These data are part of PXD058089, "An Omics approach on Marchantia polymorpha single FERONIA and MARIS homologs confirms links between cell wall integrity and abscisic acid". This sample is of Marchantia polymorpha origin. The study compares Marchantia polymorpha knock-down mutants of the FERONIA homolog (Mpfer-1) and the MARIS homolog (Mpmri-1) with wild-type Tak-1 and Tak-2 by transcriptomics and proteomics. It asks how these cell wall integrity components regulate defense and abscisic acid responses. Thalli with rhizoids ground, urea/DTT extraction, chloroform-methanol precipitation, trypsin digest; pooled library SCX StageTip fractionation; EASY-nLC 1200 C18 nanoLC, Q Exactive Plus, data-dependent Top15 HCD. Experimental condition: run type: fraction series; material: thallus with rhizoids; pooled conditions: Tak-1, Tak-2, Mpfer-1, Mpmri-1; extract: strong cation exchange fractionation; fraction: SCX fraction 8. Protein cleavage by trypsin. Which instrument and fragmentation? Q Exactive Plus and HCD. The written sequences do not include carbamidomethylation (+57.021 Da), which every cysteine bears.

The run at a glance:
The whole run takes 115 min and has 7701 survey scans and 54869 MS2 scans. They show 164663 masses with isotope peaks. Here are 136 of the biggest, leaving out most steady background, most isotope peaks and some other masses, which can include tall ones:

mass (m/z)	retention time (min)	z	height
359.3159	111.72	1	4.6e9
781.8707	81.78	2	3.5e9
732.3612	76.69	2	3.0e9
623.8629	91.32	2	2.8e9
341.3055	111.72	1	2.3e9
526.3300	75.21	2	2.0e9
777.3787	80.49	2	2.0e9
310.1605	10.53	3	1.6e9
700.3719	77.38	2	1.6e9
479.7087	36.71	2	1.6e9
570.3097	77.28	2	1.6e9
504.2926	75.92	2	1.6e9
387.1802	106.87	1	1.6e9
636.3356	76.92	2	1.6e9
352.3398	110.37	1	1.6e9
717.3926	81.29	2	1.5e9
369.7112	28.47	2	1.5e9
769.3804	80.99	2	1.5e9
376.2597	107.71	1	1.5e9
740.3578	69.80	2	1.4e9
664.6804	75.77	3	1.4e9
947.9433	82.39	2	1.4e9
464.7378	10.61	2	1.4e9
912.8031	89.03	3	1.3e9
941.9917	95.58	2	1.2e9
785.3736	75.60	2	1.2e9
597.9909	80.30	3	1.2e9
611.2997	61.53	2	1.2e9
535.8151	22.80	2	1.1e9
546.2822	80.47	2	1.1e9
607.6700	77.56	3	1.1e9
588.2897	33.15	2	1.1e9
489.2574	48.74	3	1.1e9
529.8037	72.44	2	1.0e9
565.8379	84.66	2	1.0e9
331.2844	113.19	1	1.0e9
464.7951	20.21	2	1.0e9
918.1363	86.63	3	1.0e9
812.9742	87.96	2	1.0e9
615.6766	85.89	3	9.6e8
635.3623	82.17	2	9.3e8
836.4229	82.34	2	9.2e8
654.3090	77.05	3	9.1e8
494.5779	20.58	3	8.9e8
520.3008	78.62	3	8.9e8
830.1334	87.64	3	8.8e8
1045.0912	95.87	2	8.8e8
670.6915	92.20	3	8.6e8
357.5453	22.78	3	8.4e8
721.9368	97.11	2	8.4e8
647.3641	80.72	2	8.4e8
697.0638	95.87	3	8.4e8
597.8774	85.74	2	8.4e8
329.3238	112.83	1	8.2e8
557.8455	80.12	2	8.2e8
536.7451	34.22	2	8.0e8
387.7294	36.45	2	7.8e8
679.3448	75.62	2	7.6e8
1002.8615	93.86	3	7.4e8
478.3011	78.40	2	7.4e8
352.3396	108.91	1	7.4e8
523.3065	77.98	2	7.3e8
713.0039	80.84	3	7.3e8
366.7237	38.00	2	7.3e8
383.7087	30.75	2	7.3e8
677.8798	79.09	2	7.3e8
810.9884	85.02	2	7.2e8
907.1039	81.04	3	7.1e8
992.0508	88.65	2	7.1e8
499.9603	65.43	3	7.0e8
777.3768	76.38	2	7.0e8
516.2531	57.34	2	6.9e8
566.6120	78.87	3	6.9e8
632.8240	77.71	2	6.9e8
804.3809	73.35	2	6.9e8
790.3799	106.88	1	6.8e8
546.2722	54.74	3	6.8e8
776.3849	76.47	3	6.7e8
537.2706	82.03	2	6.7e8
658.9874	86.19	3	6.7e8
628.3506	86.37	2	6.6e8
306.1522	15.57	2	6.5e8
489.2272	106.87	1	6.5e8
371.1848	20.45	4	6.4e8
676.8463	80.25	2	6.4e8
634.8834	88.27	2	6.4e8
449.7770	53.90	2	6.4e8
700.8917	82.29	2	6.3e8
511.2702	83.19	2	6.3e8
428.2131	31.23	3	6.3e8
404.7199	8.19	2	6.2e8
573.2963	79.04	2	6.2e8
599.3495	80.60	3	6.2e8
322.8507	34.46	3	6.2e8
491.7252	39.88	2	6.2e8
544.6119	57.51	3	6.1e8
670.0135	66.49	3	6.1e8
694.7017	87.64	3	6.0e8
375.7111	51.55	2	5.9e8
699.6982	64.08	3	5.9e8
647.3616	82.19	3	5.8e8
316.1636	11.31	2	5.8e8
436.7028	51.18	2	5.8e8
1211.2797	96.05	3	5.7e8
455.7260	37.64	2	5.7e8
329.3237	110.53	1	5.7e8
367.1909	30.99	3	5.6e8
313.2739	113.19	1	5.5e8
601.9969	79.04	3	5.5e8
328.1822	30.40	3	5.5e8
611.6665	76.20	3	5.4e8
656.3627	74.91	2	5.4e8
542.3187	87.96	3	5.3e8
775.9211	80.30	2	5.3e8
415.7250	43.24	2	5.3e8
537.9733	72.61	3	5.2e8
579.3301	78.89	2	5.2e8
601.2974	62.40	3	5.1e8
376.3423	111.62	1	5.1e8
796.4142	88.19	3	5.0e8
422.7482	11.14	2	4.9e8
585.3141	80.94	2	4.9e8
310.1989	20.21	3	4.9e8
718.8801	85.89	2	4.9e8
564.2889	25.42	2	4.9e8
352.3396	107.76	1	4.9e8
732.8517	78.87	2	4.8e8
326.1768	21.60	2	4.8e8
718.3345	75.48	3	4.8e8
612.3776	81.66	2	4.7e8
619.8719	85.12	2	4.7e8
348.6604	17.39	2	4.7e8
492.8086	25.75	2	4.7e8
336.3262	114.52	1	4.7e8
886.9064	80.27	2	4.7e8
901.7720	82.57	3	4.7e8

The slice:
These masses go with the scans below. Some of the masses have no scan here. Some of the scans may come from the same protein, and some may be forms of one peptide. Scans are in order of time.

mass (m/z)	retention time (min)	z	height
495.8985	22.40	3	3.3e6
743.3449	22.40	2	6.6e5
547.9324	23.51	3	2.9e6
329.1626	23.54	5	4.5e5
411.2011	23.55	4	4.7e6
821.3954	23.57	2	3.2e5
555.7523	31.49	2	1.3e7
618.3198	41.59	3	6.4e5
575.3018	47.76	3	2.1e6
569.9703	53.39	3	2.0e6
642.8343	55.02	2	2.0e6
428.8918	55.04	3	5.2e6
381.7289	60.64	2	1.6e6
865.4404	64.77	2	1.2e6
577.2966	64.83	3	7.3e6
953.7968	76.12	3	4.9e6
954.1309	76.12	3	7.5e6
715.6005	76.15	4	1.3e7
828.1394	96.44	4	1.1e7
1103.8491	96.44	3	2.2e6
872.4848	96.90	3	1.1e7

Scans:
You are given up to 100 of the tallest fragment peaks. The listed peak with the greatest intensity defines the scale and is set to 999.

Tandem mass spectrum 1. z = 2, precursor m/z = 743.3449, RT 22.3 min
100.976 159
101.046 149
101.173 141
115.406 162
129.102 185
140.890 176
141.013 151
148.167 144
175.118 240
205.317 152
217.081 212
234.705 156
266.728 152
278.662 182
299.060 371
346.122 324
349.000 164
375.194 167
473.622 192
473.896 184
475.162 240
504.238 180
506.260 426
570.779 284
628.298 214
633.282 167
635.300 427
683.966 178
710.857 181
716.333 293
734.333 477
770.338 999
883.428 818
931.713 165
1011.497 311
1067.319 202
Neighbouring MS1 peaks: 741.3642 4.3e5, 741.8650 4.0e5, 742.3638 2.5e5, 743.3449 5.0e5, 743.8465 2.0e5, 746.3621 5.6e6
Ion assignments: 175.12 = y1 | 217.08 = b2 | 346.12 = b3 | 375.19 = y3 | 475.16 = b4 | 504.24 = y4 | 506.26 = y8++ | 570.78 = y9++ | 633.28 = y5 | 635.30 = y10++ | 716.33 = b6 | 734.33 = prec-H2O++ | 770.34 = y6 | 883.43 = y7 | 1011.50 = y8
Best candidate: SEEEKLHEEAER
Assignment confidence: 99%

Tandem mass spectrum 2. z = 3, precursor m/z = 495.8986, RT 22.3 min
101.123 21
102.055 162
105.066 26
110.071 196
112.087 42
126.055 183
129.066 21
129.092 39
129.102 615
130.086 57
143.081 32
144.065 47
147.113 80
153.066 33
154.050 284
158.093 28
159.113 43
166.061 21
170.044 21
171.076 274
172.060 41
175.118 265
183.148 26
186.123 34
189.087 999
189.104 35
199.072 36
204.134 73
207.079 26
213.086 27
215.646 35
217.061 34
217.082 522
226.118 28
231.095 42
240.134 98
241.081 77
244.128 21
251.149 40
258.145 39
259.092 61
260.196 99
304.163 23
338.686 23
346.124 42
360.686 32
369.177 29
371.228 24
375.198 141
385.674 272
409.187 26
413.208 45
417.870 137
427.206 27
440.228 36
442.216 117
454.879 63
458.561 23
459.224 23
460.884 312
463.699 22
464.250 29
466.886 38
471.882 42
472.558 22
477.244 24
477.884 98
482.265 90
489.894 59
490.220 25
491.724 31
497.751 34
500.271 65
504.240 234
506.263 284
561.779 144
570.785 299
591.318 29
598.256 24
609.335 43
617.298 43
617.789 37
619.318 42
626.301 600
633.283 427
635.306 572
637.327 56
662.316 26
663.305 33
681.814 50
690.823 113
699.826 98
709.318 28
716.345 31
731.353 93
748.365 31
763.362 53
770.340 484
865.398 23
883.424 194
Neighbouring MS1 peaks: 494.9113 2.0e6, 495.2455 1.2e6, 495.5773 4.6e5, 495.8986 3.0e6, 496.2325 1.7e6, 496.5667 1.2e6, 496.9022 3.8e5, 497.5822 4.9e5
Same neutral mass as scan 1, in a different charge state and at about the same time. The peaks in common include that scan's y3, y4, y5, y6, y7, y8++, y9++ and y10++.
Ion assignments: 102.06 = imm(E) | 110.07 = imm(H) | 112.09 = imm(R-NH3) | 158.09 = y1-NH3 | 175.12 = y1 | 189.09 = a2 | 199.07 = b2-H2O | 217.08 = b2 | 231.10 = internal-EE-CO | 240.13 = internal-EK-H2O | 241.08 = internal-EE-H2O | 251.15 = internal-LH | 258.15 = internal-EK | 259.09 = internal-EE | 304.16 = y2 | 346.12 = b3 | 371.23 = internal-EKL | 375.20 = y3 | 385.67 = y6++ | 427.21 = b7++ | 442.22 = y7++ | 466.89 = y11+++ | 489.89 = prec-H2O+++ | 490.22 = prec-NH3+++ | 491.72 = b8++ | 497.75 = y8-NH3++ | 500.27 = internal-EEKL | 504.24 = y4 | 506.26 = y8++ | 561.78 = y9-H2O++ | 570.79 = y9++ | 626.30 = y10-H2O++ | 633.28 = y5 | 635.31 = y10++ | 690.82 = y11-H2O++ | 699.83 = y11++ | 716.35 = b6 | 770.34 = y6 | 883.42 = y7
Best candidate: SEEEKLHEEAER
Assignment confidence: 99%

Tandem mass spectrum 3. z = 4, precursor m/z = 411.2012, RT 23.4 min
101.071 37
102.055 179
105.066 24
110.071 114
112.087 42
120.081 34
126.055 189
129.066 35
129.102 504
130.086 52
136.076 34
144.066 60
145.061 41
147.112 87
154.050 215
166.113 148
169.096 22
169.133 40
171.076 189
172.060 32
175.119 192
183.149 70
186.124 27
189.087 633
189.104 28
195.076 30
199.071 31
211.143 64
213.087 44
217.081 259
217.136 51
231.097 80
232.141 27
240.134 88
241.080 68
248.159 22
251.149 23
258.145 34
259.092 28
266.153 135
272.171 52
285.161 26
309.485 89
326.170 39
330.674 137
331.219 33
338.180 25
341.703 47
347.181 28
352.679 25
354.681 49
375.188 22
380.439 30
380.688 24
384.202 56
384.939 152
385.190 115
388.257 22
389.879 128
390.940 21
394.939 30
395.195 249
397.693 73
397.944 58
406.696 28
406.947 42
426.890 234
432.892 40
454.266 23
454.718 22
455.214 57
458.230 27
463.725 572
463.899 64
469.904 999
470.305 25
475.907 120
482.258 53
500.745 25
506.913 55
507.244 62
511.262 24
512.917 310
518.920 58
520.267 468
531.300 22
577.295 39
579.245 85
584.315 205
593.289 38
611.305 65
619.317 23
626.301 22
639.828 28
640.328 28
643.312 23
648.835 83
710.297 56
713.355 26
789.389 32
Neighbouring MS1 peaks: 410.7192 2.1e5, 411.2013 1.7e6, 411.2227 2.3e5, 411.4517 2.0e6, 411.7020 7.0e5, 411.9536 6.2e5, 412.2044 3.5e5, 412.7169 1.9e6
Relative to scan 1, this peptide measures about 156.10 Da heavier. Recurring here: scan 1's b2 and y1. Shifted by that mass, divided by the ion's charge: scan 1's y3 to 531.30 (y4 here), y5 to 789.39 (y6 here), y8++ to 584.32 (y9++ here), y9++ to 648.84 (y10++ here), y10++ to 713.36 (y11++ here).
Ion assignments: 102.06 = imm(E) | 110.07 = imm(H) | 112.09 = imm(R-NH3) | 166.11 = y2++ | 175.12 = y1 | 189.09 = a2 | 199.07 = b2-H2O | 217.08 = b2 | 231.10 = internal-EE-CO | 240.13 = internal-EK-H2O | 241.08 = internal-EE-H2O | 251.15 = internal-LH | 258.15 = internal-EK | 259.09 = internal-EE | 266.15 = y4++ | 309.49 = y7+++ | 330.67 = y5++ | 331.22 = y2 | 347.18 = y8+++ | 389.88 = y9+++ | 395.20 = y6++ | 406.70 = prec-H2O++++ | 406.95 = prec-NH3++++ | 432.89 = y10+++ | 454.72 = y7-H2O++ | 455.21 = y7-NH3++ | 463.73 = y7++ | 475.91 = y11+++ | 511.26 = y8-H2O++ | 518.92 = y12+++ | 520.27 = y8++ | 531.30 = y4 | 584.32 = y9++ | 639.83 = y10-H2O++ | 640.33 = y10-NH3++ | 643.31 = y5-NH3 | 648.84 = y10++ | 713.36 = y11++ | 789.39 = y6
Best candidate: SEEEKLHEEAERR
Assignment confidence: 99%

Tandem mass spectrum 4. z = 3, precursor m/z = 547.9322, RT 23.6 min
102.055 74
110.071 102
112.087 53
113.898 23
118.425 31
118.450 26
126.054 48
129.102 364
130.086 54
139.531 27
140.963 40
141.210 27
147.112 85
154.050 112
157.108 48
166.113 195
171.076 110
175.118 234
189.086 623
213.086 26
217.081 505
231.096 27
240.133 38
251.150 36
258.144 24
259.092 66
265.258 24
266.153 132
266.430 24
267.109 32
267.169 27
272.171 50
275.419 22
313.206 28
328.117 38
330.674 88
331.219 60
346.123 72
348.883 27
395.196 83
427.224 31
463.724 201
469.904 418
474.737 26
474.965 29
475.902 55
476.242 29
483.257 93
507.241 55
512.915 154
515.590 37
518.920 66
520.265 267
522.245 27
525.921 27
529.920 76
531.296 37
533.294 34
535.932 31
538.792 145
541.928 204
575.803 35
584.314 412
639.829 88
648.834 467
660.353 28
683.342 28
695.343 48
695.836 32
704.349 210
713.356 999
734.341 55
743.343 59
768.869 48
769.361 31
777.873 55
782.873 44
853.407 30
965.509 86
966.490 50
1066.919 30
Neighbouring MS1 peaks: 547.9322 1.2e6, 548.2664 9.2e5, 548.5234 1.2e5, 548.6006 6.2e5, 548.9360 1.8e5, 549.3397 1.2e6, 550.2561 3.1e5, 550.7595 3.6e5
Same neutral mass as scan 3, at another charge and at about the same time. The peaks in common include scan 3's y5++, y6++, y7++, y8++, y9++, y10++, y11++ and y12+++.
Ion assignments: 102.06 = imm(E) | 110.07 = imm(H) | 112.09 = imm(R-NH3) | 157.11 = y1-H2O | 166.11 = y2++ | 175.12 = y1 | 189.09 = a2 | 217.08 = b2 | 231.10 = internal-EE-CO | 240.13 = internal-EK-H2O | 251.15 = internal-LH | 258.14 = internal-EK | 259.09 = internal-EE | 266.15 = y4++ | 267.11 = internal-HE | 328.12 = b3-H2O | 330.67 = y5++ | 331.22 = y2 | 346.12 = b3 | 395.20 = y6++ | 463.72 = y7++ | 518.92 = y12+++ | 520.27 = y8++ | 531.30 = y4 | 541.93 = prec-H2O+++ | 575.80 = y9-NH3++ | 584.31 = y9++ | 639.83 = y10-H2O++ | 648.83 = y10++ | 704.35 = y11-H2O++ | 713.36 = y11++ | 734.34 = b12++ | 768.87 = y12-H2O++ | 769.36 = y12-NH3++ | 777.87 = y12++ | 853.41 = b7
Best candidate: SEEEKLHEEAERR
Assignment confidence: 99%

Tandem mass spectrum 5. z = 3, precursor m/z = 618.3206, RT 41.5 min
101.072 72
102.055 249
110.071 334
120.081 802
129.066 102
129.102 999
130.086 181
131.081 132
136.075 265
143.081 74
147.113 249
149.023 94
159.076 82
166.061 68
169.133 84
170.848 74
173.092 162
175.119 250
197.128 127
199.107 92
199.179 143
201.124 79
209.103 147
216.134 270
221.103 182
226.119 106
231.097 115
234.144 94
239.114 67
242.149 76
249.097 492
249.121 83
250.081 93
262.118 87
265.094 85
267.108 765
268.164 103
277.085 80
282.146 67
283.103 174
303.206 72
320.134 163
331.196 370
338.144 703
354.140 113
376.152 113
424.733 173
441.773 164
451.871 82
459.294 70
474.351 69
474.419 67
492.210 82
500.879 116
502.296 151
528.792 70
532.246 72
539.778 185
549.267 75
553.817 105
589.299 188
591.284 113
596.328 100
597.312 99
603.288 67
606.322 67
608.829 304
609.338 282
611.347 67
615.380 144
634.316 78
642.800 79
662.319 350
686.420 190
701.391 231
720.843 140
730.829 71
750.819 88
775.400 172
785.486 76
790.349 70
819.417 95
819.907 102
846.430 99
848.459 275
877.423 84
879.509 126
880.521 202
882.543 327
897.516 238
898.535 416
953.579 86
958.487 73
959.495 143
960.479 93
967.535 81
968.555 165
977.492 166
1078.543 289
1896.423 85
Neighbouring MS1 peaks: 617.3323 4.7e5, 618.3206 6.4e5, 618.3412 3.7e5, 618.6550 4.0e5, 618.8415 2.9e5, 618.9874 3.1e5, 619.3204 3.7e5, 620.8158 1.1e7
Ion assignments: 101.07 = imm(Q) | 102.06 = imm(E) | 120.08 = imm(F) | 129.10 = y1-H2O | 130.09 = y1-NH3 | 147.11 = y1 | 199.11 = b2-NH3 | 216.13 = b2 | 234.14 = y2 | 331.20 = y3 | 376.15 = internal-M[Oxidation]EV | 424.73 = y7++ | 459.29 = y4 | 492.21 = b4 | 539.78 = y9++ | 591.28 = b5 | 596.33 = y10++ | 634.32 = a6 | 662.32 = b6 | 701.39 = y6 | 775.40 = b7 | 819.42 = y14++ | 848.46 = y7 | 959.50 = y8-H2O | 960.48 = y8-NH3 | 977.49 = y8 | 1078.54 = y9
Best candidate: SKM[Oxidation]EVAITEFNQKPSK
Assignment confidence: 99%

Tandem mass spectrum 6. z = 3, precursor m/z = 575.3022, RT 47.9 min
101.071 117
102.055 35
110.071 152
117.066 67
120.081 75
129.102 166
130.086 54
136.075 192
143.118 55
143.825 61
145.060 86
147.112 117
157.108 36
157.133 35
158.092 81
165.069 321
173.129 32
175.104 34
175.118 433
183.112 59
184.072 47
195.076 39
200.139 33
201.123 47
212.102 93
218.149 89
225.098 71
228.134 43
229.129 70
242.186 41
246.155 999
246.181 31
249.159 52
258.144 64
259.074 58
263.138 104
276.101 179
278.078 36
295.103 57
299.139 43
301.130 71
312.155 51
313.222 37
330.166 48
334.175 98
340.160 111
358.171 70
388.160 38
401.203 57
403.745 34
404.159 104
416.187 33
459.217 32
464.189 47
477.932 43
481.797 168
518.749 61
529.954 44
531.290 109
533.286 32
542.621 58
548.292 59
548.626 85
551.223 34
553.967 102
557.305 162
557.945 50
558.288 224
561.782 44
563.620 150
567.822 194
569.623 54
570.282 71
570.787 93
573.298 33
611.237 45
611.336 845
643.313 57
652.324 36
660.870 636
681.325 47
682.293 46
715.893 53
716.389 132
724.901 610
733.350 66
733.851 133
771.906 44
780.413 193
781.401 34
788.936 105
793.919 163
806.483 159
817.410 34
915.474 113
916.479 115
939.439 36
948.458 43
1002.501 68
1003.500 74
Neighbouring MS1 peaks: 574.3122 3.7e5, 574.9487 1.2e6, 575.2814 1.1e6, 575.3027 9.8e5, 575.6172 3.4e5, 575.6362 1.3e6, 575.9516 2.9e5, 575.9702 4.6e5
Ion assignments: 101.07 = imm(Q) | 157.11 = y1-H2O | 158.09 = y1-NH3 | 175.12 = y1 | 212.10 = b2-CH4SO | 259.07 = b2-NH3 | 276.10 = b2 | 340.16 = b3-CH4SO | 403.75 = y7++ | 404.16 = b3 | 416.19 = internal-SGDR | 481.80 = y8++ | 553.97 = prec-CH4SO+++ | 567.82 = y10++ | 569.62 = prec-NH3+++ | 611.34 = y11++ | 660.87 = y12++ | 715.89 = y13-H2O++ | 716.39 = y13-NH3++ | 724.90 = y13++ | 780.41 = y14-NH3++ | 788.94 = y14++ | 806.48 = y7
Best candidate: M[Oxidation]QQVSGDRPPPNLLR
Assignment confidence: 99%

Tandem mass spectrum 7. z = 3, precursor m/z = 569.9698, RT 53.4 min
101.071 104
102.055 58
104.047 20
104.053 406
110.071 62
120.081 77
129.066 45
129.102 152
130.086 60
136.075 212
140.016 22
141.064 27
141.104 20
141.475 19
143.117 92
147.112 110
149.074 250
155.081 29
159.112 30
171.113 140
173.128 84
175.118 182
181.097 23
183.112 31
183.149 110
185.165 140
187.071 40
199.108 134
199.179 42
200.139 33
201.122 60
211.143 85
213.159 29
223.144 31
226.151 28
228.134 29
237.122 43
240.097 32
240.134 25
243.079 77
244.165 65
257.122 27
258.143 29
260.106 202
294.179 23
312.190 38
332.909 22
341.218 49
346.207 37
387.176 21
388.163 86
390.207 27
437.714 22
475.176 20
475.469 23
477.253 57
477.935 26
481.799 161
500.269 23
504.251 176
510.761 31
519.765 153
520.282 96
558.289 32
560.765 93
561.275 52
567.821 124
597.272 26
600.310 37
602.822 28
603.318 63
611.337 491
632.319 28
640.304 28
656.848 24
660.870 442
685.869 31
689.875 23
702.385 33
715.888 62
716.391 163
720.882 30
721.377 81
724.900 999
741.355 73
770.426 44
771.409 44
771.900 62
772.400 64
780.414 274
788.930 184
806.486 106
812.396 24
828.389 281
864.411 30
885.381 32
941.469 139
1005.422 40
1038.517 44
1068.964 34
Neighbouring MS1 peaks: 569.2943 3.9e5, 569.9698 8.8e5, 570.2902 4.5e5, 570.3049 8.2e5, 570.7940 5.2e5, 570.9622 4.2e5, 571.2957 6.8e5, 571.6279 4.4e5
Against scan 6, the neutral mass is about 16.00 Da lighter. Recurring here: that scan's y1, y7, y8++, y10++, y11++, y12++, y13++ and y14++. Shifted by that mass: scan 6's b2 to 260.11, b3 to 388.16.
Ion assignments: 101.07 = imm(Q) | 104.05 = imm(M) | 175.12 = y1 | 200.14 = internal-QV-CO | 228.13 = internal-QV | 243.08 = b2-NH3 | 257.12 = internal-QQ | 260.11 = b2 | 341.22 = internal-NLL | 388.16 = b3 | 481.80 = y8++ | 567.82 = y10++ | 602.82 = y11-NH3++ | 611.34 = y11++ | 660.87 = y12++ | 715.89 = y13-H2O++ | 716.39 = y13-NH3++ | 724.90 = y13++ | 780.41 = y14-NH3++ | 788.93 = y14++ | 806.49 = y7 | 885.38 = b8-NH3
Best candidate: MQQVSGDRPPPNLLR
Assignment confidence: 99%

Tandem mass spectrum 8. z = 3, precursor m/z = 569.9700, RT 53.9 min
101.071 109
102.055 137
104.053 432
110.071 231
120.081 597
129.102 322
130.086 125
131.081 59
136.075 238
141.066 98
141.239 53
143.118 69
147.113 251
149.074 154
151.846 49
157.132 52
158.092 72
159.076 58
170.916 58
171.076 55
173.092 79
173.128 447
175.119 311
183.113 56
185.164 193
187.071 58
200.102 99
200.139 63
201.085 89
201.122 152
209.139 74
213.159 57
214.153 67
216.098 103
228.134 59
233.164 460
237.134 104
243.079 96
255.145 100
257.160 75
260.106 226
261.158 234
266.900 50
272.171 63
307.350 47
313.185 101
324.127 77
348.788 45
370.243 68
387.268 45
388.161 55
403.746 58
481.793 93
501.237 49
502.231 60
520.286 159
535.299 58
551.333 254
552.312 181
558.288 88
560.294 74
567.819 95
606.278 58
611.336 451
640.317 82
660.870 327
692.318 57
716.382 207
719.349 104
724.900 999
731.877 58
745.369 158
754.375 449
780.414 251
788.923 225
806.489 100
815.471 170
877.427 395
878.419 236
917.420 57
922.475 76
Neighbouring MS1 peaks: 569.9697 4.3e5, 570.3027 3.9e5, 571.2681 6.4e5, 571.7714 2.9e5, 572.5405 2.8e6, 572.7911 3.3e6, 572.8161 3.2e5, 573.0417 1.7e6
Same precursor as scan 7. The peaks in common include scan 7's y1, y7, y8++, y10++, y11++, y12++, y13++ and y14++.
Ion assignments: 101.07 = imm(Q) | 104.05 = imm(M) | 158.09 = y1-NH3 | 175.12 = y1 | 243.08 = b2-NH3 | 260.11 = b2 | 388.16 = b3 | 403.75 = y7++ | 481.79 = y8++ | 567.82 = y10++ | 611.34 = y11++ | 660.87 = y12++ | 716.38 = y13-NH3++ | 724.90 = y13++ | 780.41 = y14-NH3++ | 788.92 = y14++ | 806.49 = y7
Best candidate: MQQVSGDRPPPNLLR
Assignment confidence: 99%

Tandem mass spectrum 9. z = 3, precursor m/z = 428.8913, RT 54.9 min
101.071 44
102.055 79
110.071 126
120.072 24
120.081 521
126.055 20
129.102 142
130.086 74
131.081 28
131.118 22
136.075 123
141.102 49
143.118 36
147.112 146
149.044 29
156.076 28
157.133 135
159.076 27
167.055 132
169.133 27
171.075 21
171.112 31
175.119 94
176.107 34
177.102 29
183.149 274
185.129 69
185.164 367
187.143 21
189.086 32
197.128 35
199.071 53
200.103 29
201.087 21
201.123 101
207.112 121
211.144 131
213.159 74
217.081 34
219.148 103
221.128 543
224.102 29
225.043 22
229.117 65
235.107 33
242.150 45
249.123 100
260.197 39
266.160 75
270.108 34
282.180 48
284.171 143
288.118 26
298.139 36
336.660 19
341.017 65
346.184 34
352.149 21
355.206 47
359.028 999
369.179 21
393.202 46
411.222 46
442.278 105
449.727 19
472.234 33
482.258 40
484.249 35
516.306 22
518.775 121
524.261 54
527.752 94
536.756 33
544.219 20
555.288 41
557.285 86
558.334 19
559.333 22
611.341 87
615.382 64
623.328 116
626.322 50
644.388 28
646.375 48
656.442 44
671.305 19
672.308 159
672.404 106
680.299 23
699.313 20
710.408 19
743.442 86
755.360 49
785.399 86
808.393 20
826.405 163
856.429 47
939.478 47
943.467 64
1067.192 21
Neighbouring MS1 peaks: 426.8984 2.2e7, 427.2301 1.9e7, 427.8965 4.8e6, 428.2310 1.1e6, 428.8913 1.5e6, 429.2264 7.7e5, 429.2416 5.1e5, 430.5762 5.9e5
Ion assignments: 102.06 = imm(E) | 110.07 = imm(H) | 129.10 = y1-H2O | 130.09 = y1-NH3 | 147.11 = y1 | 185.16 = a2 | 213.16 = b2 | 266.16 = y2-H2O | 270.11 = internal-ESA-H2O | 284.17 = y2 | 288.12 = internal-ESA | 336.66 = y5++ | 393.20 = y6++ | 411.22 = b4-H2O | 472.23 = y8++ | 482.26 = b5-H2O | 527.75 = y9-H2O++ | 536.76 = y9++ | 557.29 = y4 | 672.31 = y5 | 785.40 = y6 | 856.43 = y7 | 943.47 = y8
Best candidate: LVESALDCLHK
Assignment confidence: 99%
Probable co-eluting peptide: IAGVEVLR, charge 2, m/z 428.77; its peaks: 175.12 = y1 | 185.13 = b2 | 242.15 = b3 | 615.38 = y5 | 672.40 = y6 | 743.44 = y7

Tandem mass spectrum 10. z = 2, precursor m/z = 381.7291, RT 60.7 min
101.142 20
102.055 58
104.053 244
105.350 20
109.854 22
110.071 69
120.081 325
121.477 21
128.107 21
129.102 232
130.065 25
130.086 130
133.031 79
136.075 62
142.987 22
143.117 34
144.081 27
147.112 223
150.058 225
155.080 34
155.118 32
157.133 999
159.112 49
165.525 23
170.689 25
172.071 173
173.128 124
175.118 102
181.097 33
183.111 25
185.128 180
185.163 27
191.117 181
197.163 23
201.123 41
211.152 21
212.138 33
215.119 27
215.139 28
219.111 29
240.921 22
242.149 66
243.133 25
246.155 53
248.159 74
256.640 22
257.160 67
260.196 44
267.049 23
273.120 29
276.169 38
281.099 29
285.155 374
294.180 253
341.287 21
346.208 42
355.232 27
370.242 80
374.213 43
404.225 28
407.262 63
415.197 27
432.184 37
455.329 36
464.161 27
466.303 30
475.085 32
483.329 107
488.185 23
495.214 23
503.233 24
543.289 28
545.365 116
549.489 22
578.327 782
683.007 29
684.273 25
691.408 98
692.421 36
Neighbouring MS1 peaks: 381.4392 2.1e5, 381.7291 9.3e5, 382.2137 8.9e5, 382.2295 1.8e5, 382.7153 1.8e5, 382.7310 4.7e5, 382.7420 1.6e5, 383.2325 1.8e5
Ion assignments: 120.08 = imm(F) | 129.10 = y1-H2O | 130.09 = y1-NH3 | 147.11 = y1 | 157.13 = a2 | 172.07 = internal-GN | 185.13 = b2 | 242.15 = b3 | 276.17 = y2-H2O | 285.16 = internal-LGN | 294.18 = y2 | 346.21 = y6++ | 407.26 = y3 | 578.33 = y5 | 691.41 = y6
Best candidate: ALGNLFK
Assignment confidence: 98%

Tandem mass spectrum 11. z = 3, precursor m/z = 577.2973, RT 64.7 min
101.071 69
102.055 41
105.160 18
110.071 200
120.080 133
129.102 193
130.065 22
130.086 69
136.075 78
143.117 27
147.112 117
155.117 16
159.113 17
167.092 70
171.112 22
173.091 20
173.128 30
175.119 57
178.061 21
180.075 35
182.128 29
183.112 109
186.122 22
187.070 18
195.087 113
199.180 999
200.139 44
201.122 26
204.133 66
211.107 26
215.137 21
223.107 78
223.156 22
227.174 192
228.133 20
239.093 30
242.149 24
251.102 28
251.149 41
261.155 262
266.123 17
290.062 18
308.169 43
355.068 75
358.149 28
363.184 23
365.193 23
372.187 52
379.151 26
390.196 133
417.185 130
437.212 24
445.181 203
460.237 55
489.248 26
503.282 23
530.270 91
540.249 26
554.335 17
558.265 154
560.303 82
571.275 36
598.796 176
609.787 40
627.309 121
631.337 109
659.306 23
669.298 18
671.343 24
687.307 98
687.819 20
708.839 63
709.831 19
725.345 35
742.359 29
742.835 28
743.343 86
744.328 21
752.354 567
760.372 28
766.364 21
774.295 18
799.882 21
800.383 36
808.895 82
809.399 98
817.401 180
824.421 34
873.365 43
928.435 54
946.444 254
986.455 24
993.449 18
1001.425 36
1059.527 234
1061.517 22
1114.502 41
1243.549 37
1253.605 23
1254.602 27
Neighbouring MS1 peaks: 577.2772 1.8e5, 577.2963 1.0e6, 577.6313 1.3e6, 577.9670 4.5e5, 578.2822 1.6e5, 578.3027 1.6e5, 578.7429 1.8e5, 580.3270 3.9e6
Ion assignments: 102.06 = imm(E) | 110.07 = imm(H) | 129.10 = y1-H2O | 130.09 = y1-NH3 | 136.08 = imm(Y) | 143.12 = internal-GL-CO | 147.11 = y1 | 167.09 = internal-GH-CO | 171.11 = internal-GL | 173.13 = internal-IS-CO | 183.11 = internal-IS-H2O | 186.12 = y2-H2O | 187.07 = internal-EG | 195.09 = internal-GH | 199.18 = a2 | 201.12 = internal-IS | 204.13 = y2 | 223.11 = internal-SY-CO | 223.16 = internal-HL-CO | 227.17 = b2 | 242.15 = internal-AGL | 251.10 = internal-SY | 251.15 = internal-HL | 261.16 = y3 | 308.17 = internal-GHL | 358.15 = internal-YGH | 372.19 = y4-H2O | 390.20 = y4 | 437.21 = internal-GHLE | 445.18 = internal-SYGH | 503.28 = y5 | 530.27 = y11++ | 560.30 = y6 | 598.80 = y12++ | 627.31 = y13++ | 631.34 = y7 | 671.34 = b6 | 708.84 = y14++ | 752.35 = y15++ | 808.90 = y16++ | 809.40 = y16++ isotope | 817.40 = y9 | 928.44 = y10-H2O | 946.44 = y10 | 1059.53 = y11 | 1253.61 = y13 | 1254.60 = y13 isotope
Best candidate: LISYGHLEGEAGLEGGK
Assignment confidence: 99%

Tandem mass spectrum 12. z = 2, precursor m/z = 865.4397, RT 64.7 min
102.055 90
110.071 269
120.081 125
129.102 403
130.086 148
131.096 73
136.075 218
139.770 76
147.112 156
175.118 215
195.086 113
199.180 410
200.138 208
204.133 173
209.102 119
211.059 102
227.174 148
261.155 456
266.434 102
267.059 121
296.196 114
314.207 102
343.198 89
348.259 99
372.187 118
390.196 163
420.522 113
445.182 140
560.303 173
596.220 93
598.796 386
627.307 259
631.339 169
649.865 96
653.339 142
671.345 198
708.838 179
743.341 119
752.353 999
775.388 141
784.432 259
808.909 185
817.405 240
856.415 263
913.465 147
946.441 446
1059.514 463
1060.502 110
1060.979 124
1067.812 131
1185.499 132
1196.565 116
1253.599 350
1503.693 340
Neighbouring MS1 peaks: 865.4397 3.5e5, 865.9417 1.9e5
The same neutral mass as scan 11, at another charge and at about the same time. Shared peaks include scan 11's y9, y10, y11, y12++, y13, y13++, y14++ and y15++.
Ion assignments: 102.06 = imm(E) | 110.07 = imm(H) | 129.10 = y1-H2O | 130.09 = y1-NH3 | 136.08 = imm(Y) | 147.11 = y1 | 195.09 = internal-GH | 199.18 = a2 | 204.13 = y2 | 227.17 = b2 | 261.16 = y3 | 296.20 = b3-H2O | 314.21 = b3 | 372.19 = y4-H2O | 390.20 = y4 | 445.18 = internal-SYGH | 560.30 = y6 | 598.80 = y12++ | 627.31 = y13++ | 631.34 = y7 | 653.34 = b6-H2O | 671.35 = b6 | 708.84 = y14++ | 743.34 = y15-H2O++ | 752.35 = y15++ | 784.43 = b7 | 817.41 = y9 | 913.47 = b8 | 946.44 = y10 | 1059.51 = y11 | 1253.60 = y13 | 1503.69 = y15
Best candidate: LISYGHLEGEAGLEGGK
Assignment confidence: 99%

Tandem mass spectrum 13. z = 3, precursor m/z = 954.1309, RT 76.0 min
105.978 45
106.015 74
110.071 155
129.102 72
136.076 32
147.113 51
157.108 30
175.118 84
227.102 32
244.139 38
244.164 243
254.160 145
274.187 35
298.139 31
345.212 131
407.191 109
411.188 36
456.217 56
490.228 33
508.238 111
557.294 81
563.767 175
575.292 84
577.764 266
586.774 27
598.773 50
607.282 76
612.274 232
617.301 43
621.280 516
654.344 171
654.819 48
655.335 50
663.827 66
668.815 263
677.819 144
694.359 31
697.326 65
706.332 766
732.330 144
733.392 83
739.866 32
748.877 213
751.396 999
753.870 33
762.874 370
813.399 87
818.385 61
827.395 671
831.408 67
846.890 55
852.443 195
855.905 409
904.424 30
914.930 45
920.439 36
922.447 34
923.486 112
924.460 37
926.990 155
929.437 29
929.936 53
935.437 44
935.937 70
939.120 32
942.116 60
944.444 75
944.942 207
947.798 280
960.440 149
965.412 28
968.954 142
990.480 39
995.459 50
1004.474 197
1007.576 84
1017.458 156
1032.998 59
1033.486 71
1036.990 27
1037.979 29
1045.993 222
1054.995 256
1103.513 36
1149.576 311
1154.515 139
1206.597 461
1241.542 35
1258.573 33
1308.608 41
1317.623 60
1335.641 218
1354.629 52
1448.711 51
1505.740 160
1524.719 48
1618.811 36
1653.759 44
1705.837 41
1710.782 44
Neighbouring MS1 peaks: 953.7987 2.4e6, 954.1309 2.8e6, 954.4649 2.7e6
Ion assignments: 110.07 = imm(H) | 129.10 = y1-H2O | 147.11 = y1 | 227.10 = internal-PE | 244.14 = b2 | 244.16 = y2 | 298.14 = internal-PEA | 345.21 = y3 | 407.19 = b7-H2O++ | 411.19 = internal-PPDT | 508.24 = internal-PPPDT | 557.29 = y5 | 575.29 = y11++ | 577.76 = b10++ | 612.27 = b11-H2O++ | 617.30 = b5 | 621.28 = b11++ | 654.34 = y6 | 668.82 = b12-H2O++ | 677.82 = b12++ | 697.33 = b13-H2O++ | 706.33 = b13++ | 732.33 = b6 | 733.39 = y7-H2O | 751.40 = y7 | 753.87 = b14-H2O++ | 762.87 = b14++ | 818.39 = b15-H2O++ | 827.40 = b15++ | 831.41 = b7 | 846.89 = b16-H2O++ | 852.44 = y8 | 855.91 = b16++ | 904.42 = b17++ | 923.49 = y9 | 947.80 = prec-H2O+++ | 960.44 = b8 | 968.95 = b18++ | 995.46 = b19-H2O++ | 1004.47 = b19++ | 1017.46 = b9 | 1045.99 = b20-H2O++ | 1055.00 = b20++ | 1103.51 = b21++ | 1149.58 = y11 | 1154.52 = b10 | 1206.60 = y12 | 1241.54 = b11 | 1308.61 = b25++ | 1317.62 = y13-H2O | 1335.64 = y13 | 1354.63 = b12 | 1448.71 = y14 | 1505.74 = y15 | 1618.81 = y16 | 1710.78 = b16
Best candidate: RSPFEDVEGHSLGLEGPEATPPPDTPK selected as M+1
Assignment confidence: 99%

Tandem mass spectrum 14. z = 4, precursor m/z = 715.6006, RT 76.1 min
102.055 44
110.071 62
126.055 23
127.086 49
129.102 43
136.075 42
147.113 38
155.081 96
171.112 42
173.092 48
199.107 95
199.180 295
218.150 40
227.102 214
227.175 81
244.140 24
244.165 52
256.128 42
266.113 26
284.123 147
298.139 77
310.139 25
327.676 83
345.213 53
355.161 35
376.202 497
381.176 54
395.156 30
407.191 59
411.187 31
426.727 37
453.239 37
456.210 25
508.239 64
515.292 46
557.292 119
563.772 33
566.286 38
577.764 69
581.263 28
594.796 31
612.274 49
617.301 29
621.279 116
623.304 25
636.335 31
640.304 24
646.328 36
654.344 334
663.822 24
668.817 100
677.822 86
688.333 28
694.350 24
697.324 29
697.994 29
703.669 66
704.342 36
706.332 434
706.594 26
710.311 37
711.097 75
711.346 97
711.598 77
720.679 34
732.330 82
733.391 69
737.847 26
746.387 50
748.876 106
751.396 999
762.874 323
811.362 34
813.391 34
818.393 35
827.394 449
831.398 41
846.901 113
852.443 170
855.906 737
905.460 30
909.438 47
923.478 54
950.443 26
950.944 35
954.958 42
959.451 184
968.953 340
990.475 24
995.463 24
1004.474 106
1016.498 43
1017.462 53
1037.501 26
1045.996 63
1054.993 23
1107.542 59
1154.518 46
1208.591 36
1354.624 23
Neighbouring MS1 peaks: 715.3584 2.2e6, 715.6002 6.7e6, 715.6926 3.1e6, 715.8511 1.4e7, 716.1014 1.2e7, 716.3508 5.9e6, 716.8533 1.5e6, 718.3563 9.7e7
Ion assignments: 102.06 = imm(E) | 110.07 = imm(H) | 127.09 = internal-GP-CO | 129.10 = y1-H2O | 147.11 = y1 | 155.08 = internal-GP | 171.11 = internal-LG | 173.09 = internal-AT | 199.11 = internal-TP | 227.10 = internal-PE | 244.14 = b2 | 244.17 = y2 | 266.11 = internal-EGP-H2O | 284.12 = internal-EGP | 298.14 = internal-PEA | 310.14 = internal-PPD | 327.68 = y6++ | 345.21 = y3 | 355.16 = internal-GPEA | 376.20 = y7++ | 407.19 = internal-PPPD | 411.19 = internal-PPDT | 426.73 = y8++ | 453.24 = y9-H2O++ | 508.24 = internal-PPPDT | 557.29 = y5 | 566.29 = y11-H2O++ | 577.76 = b10++ | 594.80 = y12-H2O++ | 612.27 = b11-H2O++ | 617.30 = b5 | 621.28 = b11++ | 636.34 = y6-H2O | 654.34 = y6 | 668.82 = b12-H2O++ | 677.82 = b12++ | 697.32 = b13-H2O++ | 703.67 = b20+++ | 706.33 = b13++ | 711.10 = prec-H2O++++ | 711.35 = prec-NH3++++ | 711.60 = prec-NH3++++ isotope | 732.33 = b6 | 733.39 = y7-H2O | 751.40 = y7 | 762.87 = b14++ | 813.39 = b7-H2O | 818.39 = b15-H2O++ | 827.39 = b15++ | 831.40 = b7 | 846.90 = b16-H2O++ | 852.44 = y8 | 855.91 = b16++ | 923.48 = y9 | 968.95 = b18++ | 995.46 = b19-H2O++ | 1004.47 = b19++ | 1017.46 = b9 | 1046.00 = b20-H2O++ | 1054.99 = b20++ | 1154.52 = b10 | 1354.62 = b12
Best candidate: RSPFEDVEGHSLGLEGPEATPPPDTPK
Assignment confidence: 99%

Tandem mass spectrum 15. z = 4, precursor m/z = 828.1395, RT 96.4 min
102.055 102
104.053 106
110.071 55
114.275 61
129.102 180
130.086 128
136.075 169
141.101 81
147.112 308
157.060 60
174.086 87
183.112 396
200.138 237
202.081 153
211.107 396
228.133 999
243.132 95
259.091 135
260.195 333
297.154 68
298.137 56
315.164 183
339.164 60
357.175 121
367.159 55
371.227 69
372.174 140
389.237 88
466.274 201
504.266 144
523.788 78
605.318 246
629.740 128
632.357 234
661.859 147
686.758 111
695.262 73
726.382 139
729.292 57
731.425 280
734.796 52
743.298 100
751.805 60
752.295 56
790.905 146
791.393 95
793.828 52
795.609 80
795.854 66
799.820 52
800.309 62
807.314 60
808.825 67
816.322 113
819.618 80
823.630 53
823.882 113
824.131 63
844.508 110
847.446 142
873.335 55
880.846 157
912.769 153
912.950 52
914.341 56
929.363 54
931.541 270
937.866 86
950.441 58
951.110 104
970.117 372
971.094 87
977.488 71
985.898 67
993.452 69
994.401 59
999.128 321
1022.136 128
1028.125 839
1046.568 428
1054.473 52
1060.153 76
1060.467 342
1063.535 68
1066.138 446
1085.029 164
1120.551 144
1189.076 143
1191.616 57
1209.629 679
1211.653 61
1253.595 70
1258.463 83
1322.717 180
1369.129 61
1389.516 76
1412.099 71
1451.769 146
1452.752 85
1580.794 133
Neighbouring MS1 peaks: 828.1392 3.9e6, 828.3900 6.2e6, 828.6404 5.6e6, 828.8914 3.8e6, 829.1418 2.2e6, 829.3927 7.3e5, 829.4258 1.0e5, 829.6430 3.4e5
Ion assignments: 102.06 = imm(E) | 104.05 = imm(M) | 110.07 = imm(H) | 129.10 = y1-H2O | 130.09 = y1-NH3 | 136.08 = imm(Y) | 147.11 = y1 | 174.09 = internal-NS-CO | 200.14 = a2 | 202.08 = internal-NS | 211.11 = b2-NH3 | 228.13 = b2 | 243.13 = internal-LE | 259.09 = internal-EE | 260.20 = y2 | 297.15 = b3-H2O | 298.14 = b3-NH3 | 315.16 = b3 | 371.23 = y3-H2O | 372.17 = internal-LEE | 389.24 = y3 | 466.27 = y8++ | 504.27 = y4 | 523.79 = y9++ | 605.32 = y10++ | 632.36 = y5 | 661.86 = y11++ | 726.38 = y12++ | 731.43 = y6 | 734.80 = b14-NH3++ | 743.30 = b14++ | 790.91 = y13++ | 799.82 = b15-H2O++ | 800.31 = b15-NH3++ | 808.83 = b15++ | 823.63 = prec-H2O++++ | 823.88 = prec-NH3++++ | 824.13 = prec-NH3++++ isotope | 844.51 = y7 | 847.45 = y14++ | 912.77 = y23+++ | 931.54 = y8 | 951.11 = y24+++ | 970.12 = y25+++ | 977.49 = y16++ | 985.90 = b18-NH3++ | 994.40 = b18++ | 999.13 = y26+++ | 1028.13 = y27+++ | 1046.57 = y9 | 1066.14 = y28+++ | 1085.03 = y18++ | 1120.55 = y19++ | 1189.08 = y20++ | 1191.62 = y10-H2O | 1209.63 = y10 | 1253.60 = y21++ | 1322.72 = y11 | 1451.77 = y12 | 1580.79 = y13
Best candidate: INSSGDTEEHASQEMLEEIYDSIVKDEIK
Assignment confidence: 99%

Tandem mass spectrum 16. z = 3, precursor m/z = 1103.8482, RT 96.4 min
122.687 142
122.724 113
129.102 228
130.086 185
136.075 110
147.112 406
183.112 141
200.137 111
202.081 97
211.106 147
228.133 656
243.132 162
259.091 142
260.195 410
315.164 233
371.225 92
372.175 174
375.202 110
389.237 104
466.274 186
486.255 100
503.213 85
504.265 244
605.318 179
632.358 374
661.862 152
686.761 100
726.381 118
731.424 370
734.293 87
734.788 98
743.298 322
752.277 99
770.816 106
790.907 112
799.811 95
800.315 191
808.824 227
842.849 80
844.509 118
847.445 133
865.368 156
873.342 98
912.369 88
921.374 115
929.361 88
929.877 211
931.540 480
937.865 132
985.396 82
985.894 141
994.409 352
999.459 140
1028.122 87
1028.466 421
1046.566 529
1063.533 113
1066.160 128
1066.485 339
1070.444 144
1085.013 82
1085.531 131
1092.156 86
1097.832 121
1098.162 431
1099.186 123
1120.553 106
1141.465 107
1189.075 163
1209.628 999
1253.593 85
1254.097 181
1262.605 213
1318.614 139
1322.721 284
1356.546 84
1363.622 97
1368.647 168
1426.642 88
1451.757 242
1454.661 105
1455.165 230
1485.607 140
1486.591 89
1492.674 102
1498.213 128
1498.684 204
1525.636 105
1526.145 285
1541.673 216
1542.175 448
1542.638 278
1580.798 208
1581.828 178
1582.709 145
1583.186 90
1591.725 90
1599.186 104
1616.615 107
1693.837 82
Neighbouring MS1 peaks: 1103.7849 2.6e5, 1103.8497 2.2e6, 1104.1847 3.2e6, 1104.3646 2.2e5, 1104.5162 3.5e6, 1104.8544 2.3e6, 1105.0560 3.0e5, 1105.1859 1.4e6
The same neutral mass as scan 15, at another charge and at about the same time. Shared peaks include scan 15's y12, y12++, y13, y13++, y14++, y19++, y20++ and y21++.
Ion assignments: 129.10 = y1-H2O | 130.09 = y1-NH3 | 136.08 = imm(Y) | 147.11 = y1 | 200.14 = a2 | 202.08 = internal-NS | 211.11 = b2-NH3 | 228.13 = b2 | 243.13 = internal-LE | 259.09 = internal-EE | 260.20 = y2 | 315.16 = b3 | 371.23 = y3-H2O | 372.18 = internal-LEE | 389.24 = y3 | 466.27 = y8++ | 486.26 = y4-H2O | 503.21 = internal-EMLE | 504.27 = y4 | 605.32 = y10++ | 632.36 = y5 | 661.86 = y11++ | 726.38 = y12++ | 731.42 = y6 | 734.29 = b14-H2O++ | 734.79 = b14-NH3++ | 743.30 = b14++ | 790.91 = y13++ | 799.81 = b15-H2O++ | 800.32 = b15-NH3++ | 808.82 = b15++ | 844.51 = y7 | 847.45 = y14++ | 865.37 = b16++ | 921.37 = b17-NH3++ | 929.88 = b17++ | 931.54 = y8 | 985.40 = b18-H2O++ | 985.89 = b18-NH3++ | 994.41 = b18++ | 1046.57 = y9 | 1070.44 = b10 | 1097.83 = prec-H2O+++ | 1098.16 = prec-NH3+++ | 1120.55 = y19++ | 1141.47 = b11 | 1189.08 = y20++ | 1209.63 = y10 | 1253.59 = y21++ | 1254.10 = y21++ isotope | 1322.72 = y11 | 1356.55 = b13 | 1368.65 = y23++ | 1451.76 = y12 | 1454.66 = y25++ | 1455.17 = y25++ isotope | 1485.61 = b14 | 1580.80 = y13
Best candidate: INSSGDTEEHASQEMLEEIYDSIVKDEIK
Assignment confidence: 99%

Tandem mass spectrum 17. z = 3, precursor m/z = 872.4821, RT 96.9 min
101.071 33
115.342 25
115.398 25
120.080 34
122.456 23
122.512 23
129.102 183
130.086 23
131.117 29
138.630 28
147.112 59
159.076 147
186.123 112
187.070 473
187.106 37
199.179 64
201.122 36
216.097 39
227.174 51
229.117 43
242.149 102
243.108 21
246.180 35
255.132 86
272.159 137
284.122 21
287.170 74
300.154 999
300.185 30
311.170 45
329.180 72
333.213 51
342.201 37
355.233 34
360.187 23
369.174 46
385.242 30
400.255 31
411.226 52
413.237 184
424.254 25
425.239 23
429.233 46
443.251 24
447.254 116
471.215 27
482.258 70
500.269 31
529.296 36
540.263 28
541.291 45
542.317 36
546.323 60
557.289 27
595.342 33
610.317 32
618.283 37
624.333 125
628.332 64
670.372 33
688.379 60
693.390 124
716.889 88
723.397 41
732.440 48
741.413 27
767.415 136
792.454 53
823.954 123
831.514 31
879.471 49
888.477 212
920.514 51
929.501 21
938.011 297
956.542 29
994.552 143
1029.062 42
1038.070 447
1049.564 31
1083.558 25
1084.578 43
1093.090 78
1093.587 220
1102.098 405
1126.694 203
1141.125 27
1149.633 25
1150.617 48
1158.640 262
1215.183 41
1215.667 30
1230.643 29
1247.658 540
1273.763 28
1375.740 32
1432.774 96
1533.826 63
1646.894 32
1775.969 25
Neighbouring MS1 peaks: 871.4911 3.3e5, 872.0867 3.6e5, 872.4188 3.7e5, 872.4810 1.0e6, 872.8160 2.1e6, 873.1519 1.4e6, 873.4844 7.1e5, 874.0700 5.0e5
Ion assignments: 101.07 = imm(Q) | 120.08 = imm(F) | 129.10 = y1-H2O | 130.09 = y1-NH3 | 147.11 = y1 | 159.08 = a2 | 186.12 = internal-GK | 187.07 = b2 | 187.11 = internal-SV | 199.18 = internal-LL-CO | 201.12 = internal-SL | 216.10 = internal-QS | 227.17 = internal-LL | 229.12 = internal-VE | 242.15 = internal-LQ | 246.18 = y2 | 272.16 = a3 | 287.17 = internal-TGK | 300.15 = b3 | 311.17 = internal-LQS-H2O | 329.18 = internal-LQS | 333.21 = y3 | 342.20 = internal-LVE | 355.23 = internal-LLQ | 385.24 = a4 | 400.26 = internal-LTGK | 413.24 = b4 | 429.23 = internal-SLVE | 443.25 = internal-VELT | 447.25 = y4 | 529.30 = y5-NH3 | 541.29 = b5 | 546.32 = y5 | 610.32 = b6-H2O | 624.33 = y11++ | 628.33 = b6 | 688.38 = y12++ | 693.39 = y6 | 716.89 = y13++ | 723.40 = b7-H2O | 741.41 = b7 | 767.42 = y14++ | 792.45 = y7 | 823.95 = y15++ | 879.47 = y16-H2O++ | 888.48 = y16++ | 920.51 = y8 | 929.50 = y17-NH3++ | 938.01 = y17++ | 994.55 = y18++ | 1029.06 = y19-H2O++ | 1038.07 = y19++ | 1049.56 = y9 | 1093.09 = y20-H2O++ | 1093.59 = y20-NH3++ | 1102.10 = y20++ | 1149.63 = y21-H2O++ | 1158.64 = y21++ | 1215.18 = y22++ | 1247.66 = y11 | 1432.77 = y13 | 1533.83 = y14 | 1646.89 = y15
Best candidate: DALLQSLVELTGKPTEQVFVNSVK
Assignment confidence: 99%

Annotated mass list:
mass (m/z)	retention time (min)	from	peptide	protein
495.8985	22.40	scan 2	SEEEKLHEEAER	SEC7 domain-containing protein (A0AAF6BYG9)
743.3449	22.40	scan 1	SEEEKLHEEAER	SEC7 domain-containing protein (A0AAF6BYG9)
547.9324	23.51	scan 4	SEEEKLHEEAERR	SEC7 domain-containing protein (A0AAF6BYG9)
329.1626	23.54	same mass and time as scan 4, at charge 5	SEEEKLHEEAERR	SEC7 domain-containing protein (A0AAF6BYG9)
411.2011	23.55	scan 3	SEEEKLHEEAERR	SEC7 domain-containing protein (A0AAF6BYG9)
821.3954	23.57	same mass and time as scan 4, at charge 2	SEEEKLHEEAERR	SEC7 domain-containing protein (A0AAF6BYG9)
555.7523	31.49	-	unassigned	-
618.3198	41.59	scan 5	SKM[Oxidation]EVAITEFNQKPSK	SEC7 domain-containing protein (A0AAF6BYG9)
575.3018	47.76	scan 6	M[Oxidation]QQVSGDRPPPNLLR	SEC7 domain-containing protein (A0AAF6BYG9)
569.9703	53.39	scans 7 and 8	MQQVSGDRPPPNLLR	SEC7 domain-containing protein (A0AAF6BYG9)
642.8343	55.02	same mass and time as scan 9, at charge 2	LVESALDCLHK	SEC7 domain-containing protein (A0AAF6BYG9)
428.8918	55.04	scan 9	LVESALDCLHK	SEC7 domain-containing protein (A0AAF6BYG9)
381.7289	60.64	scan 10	ALGNLFK	SEC7 domain-containing protein (A0AAF6BYG9)
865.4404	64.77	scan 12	LISYGHLEGEAGLEGGK	SEC7 domain-containing protein (A0AAF6BYG9)
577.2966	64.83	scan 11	LISYGHLEGEAGLEGGK	SEC7 domain-containing protein (A0AAF6BYG9)
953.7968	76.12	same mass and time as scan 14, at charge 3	RSPFEDVEGHSLGLEGPEATPPPDTPK	SEC7 domain-containing protein (A0AAF6BYG9)
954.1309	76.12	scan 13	RSPFEDVEGHSLGLEGPEATPPPDTPK selected as M+1	SEC7 domain-containing protein (A0AAF6BYG9)
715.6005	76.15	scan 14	RSPFEDVEGHSLGLEGPEATPPPDTPK	SEC7 domain-containing protein (A0AAF6BYG9)
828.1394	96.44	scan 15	INSSGDTEEHASQEMLEEIYDSIVKDEIK	SEC7 domain-containing protein (A0AAF6BYG9)
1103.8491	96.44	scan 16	INSSGDTEEHASQEMLEEIYDSIVKDEIK	SEC7 domain-containing protein (A0AAF6BYG9)
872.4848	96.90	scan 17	DALLQSLVELTGKPTEQVFVNSVK	SEC7 domain-containing protein (A0AAF6BYG9)

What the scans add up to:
- Scans 1, 2, 3, 4, 5, 6, 7, 8, 9, 10, 11, 12, 13, 14, 15, 16 and 17: 10 peptides of SEC7 domain-containing protein (Mp_7g11590, A0AAF6BYG9). These scans cover residues 144-171, 613-628, 766-794, 997-1020, 1504-1530, 1660-1674, 1708-1720 and 1798-1804 of its 1835 residues.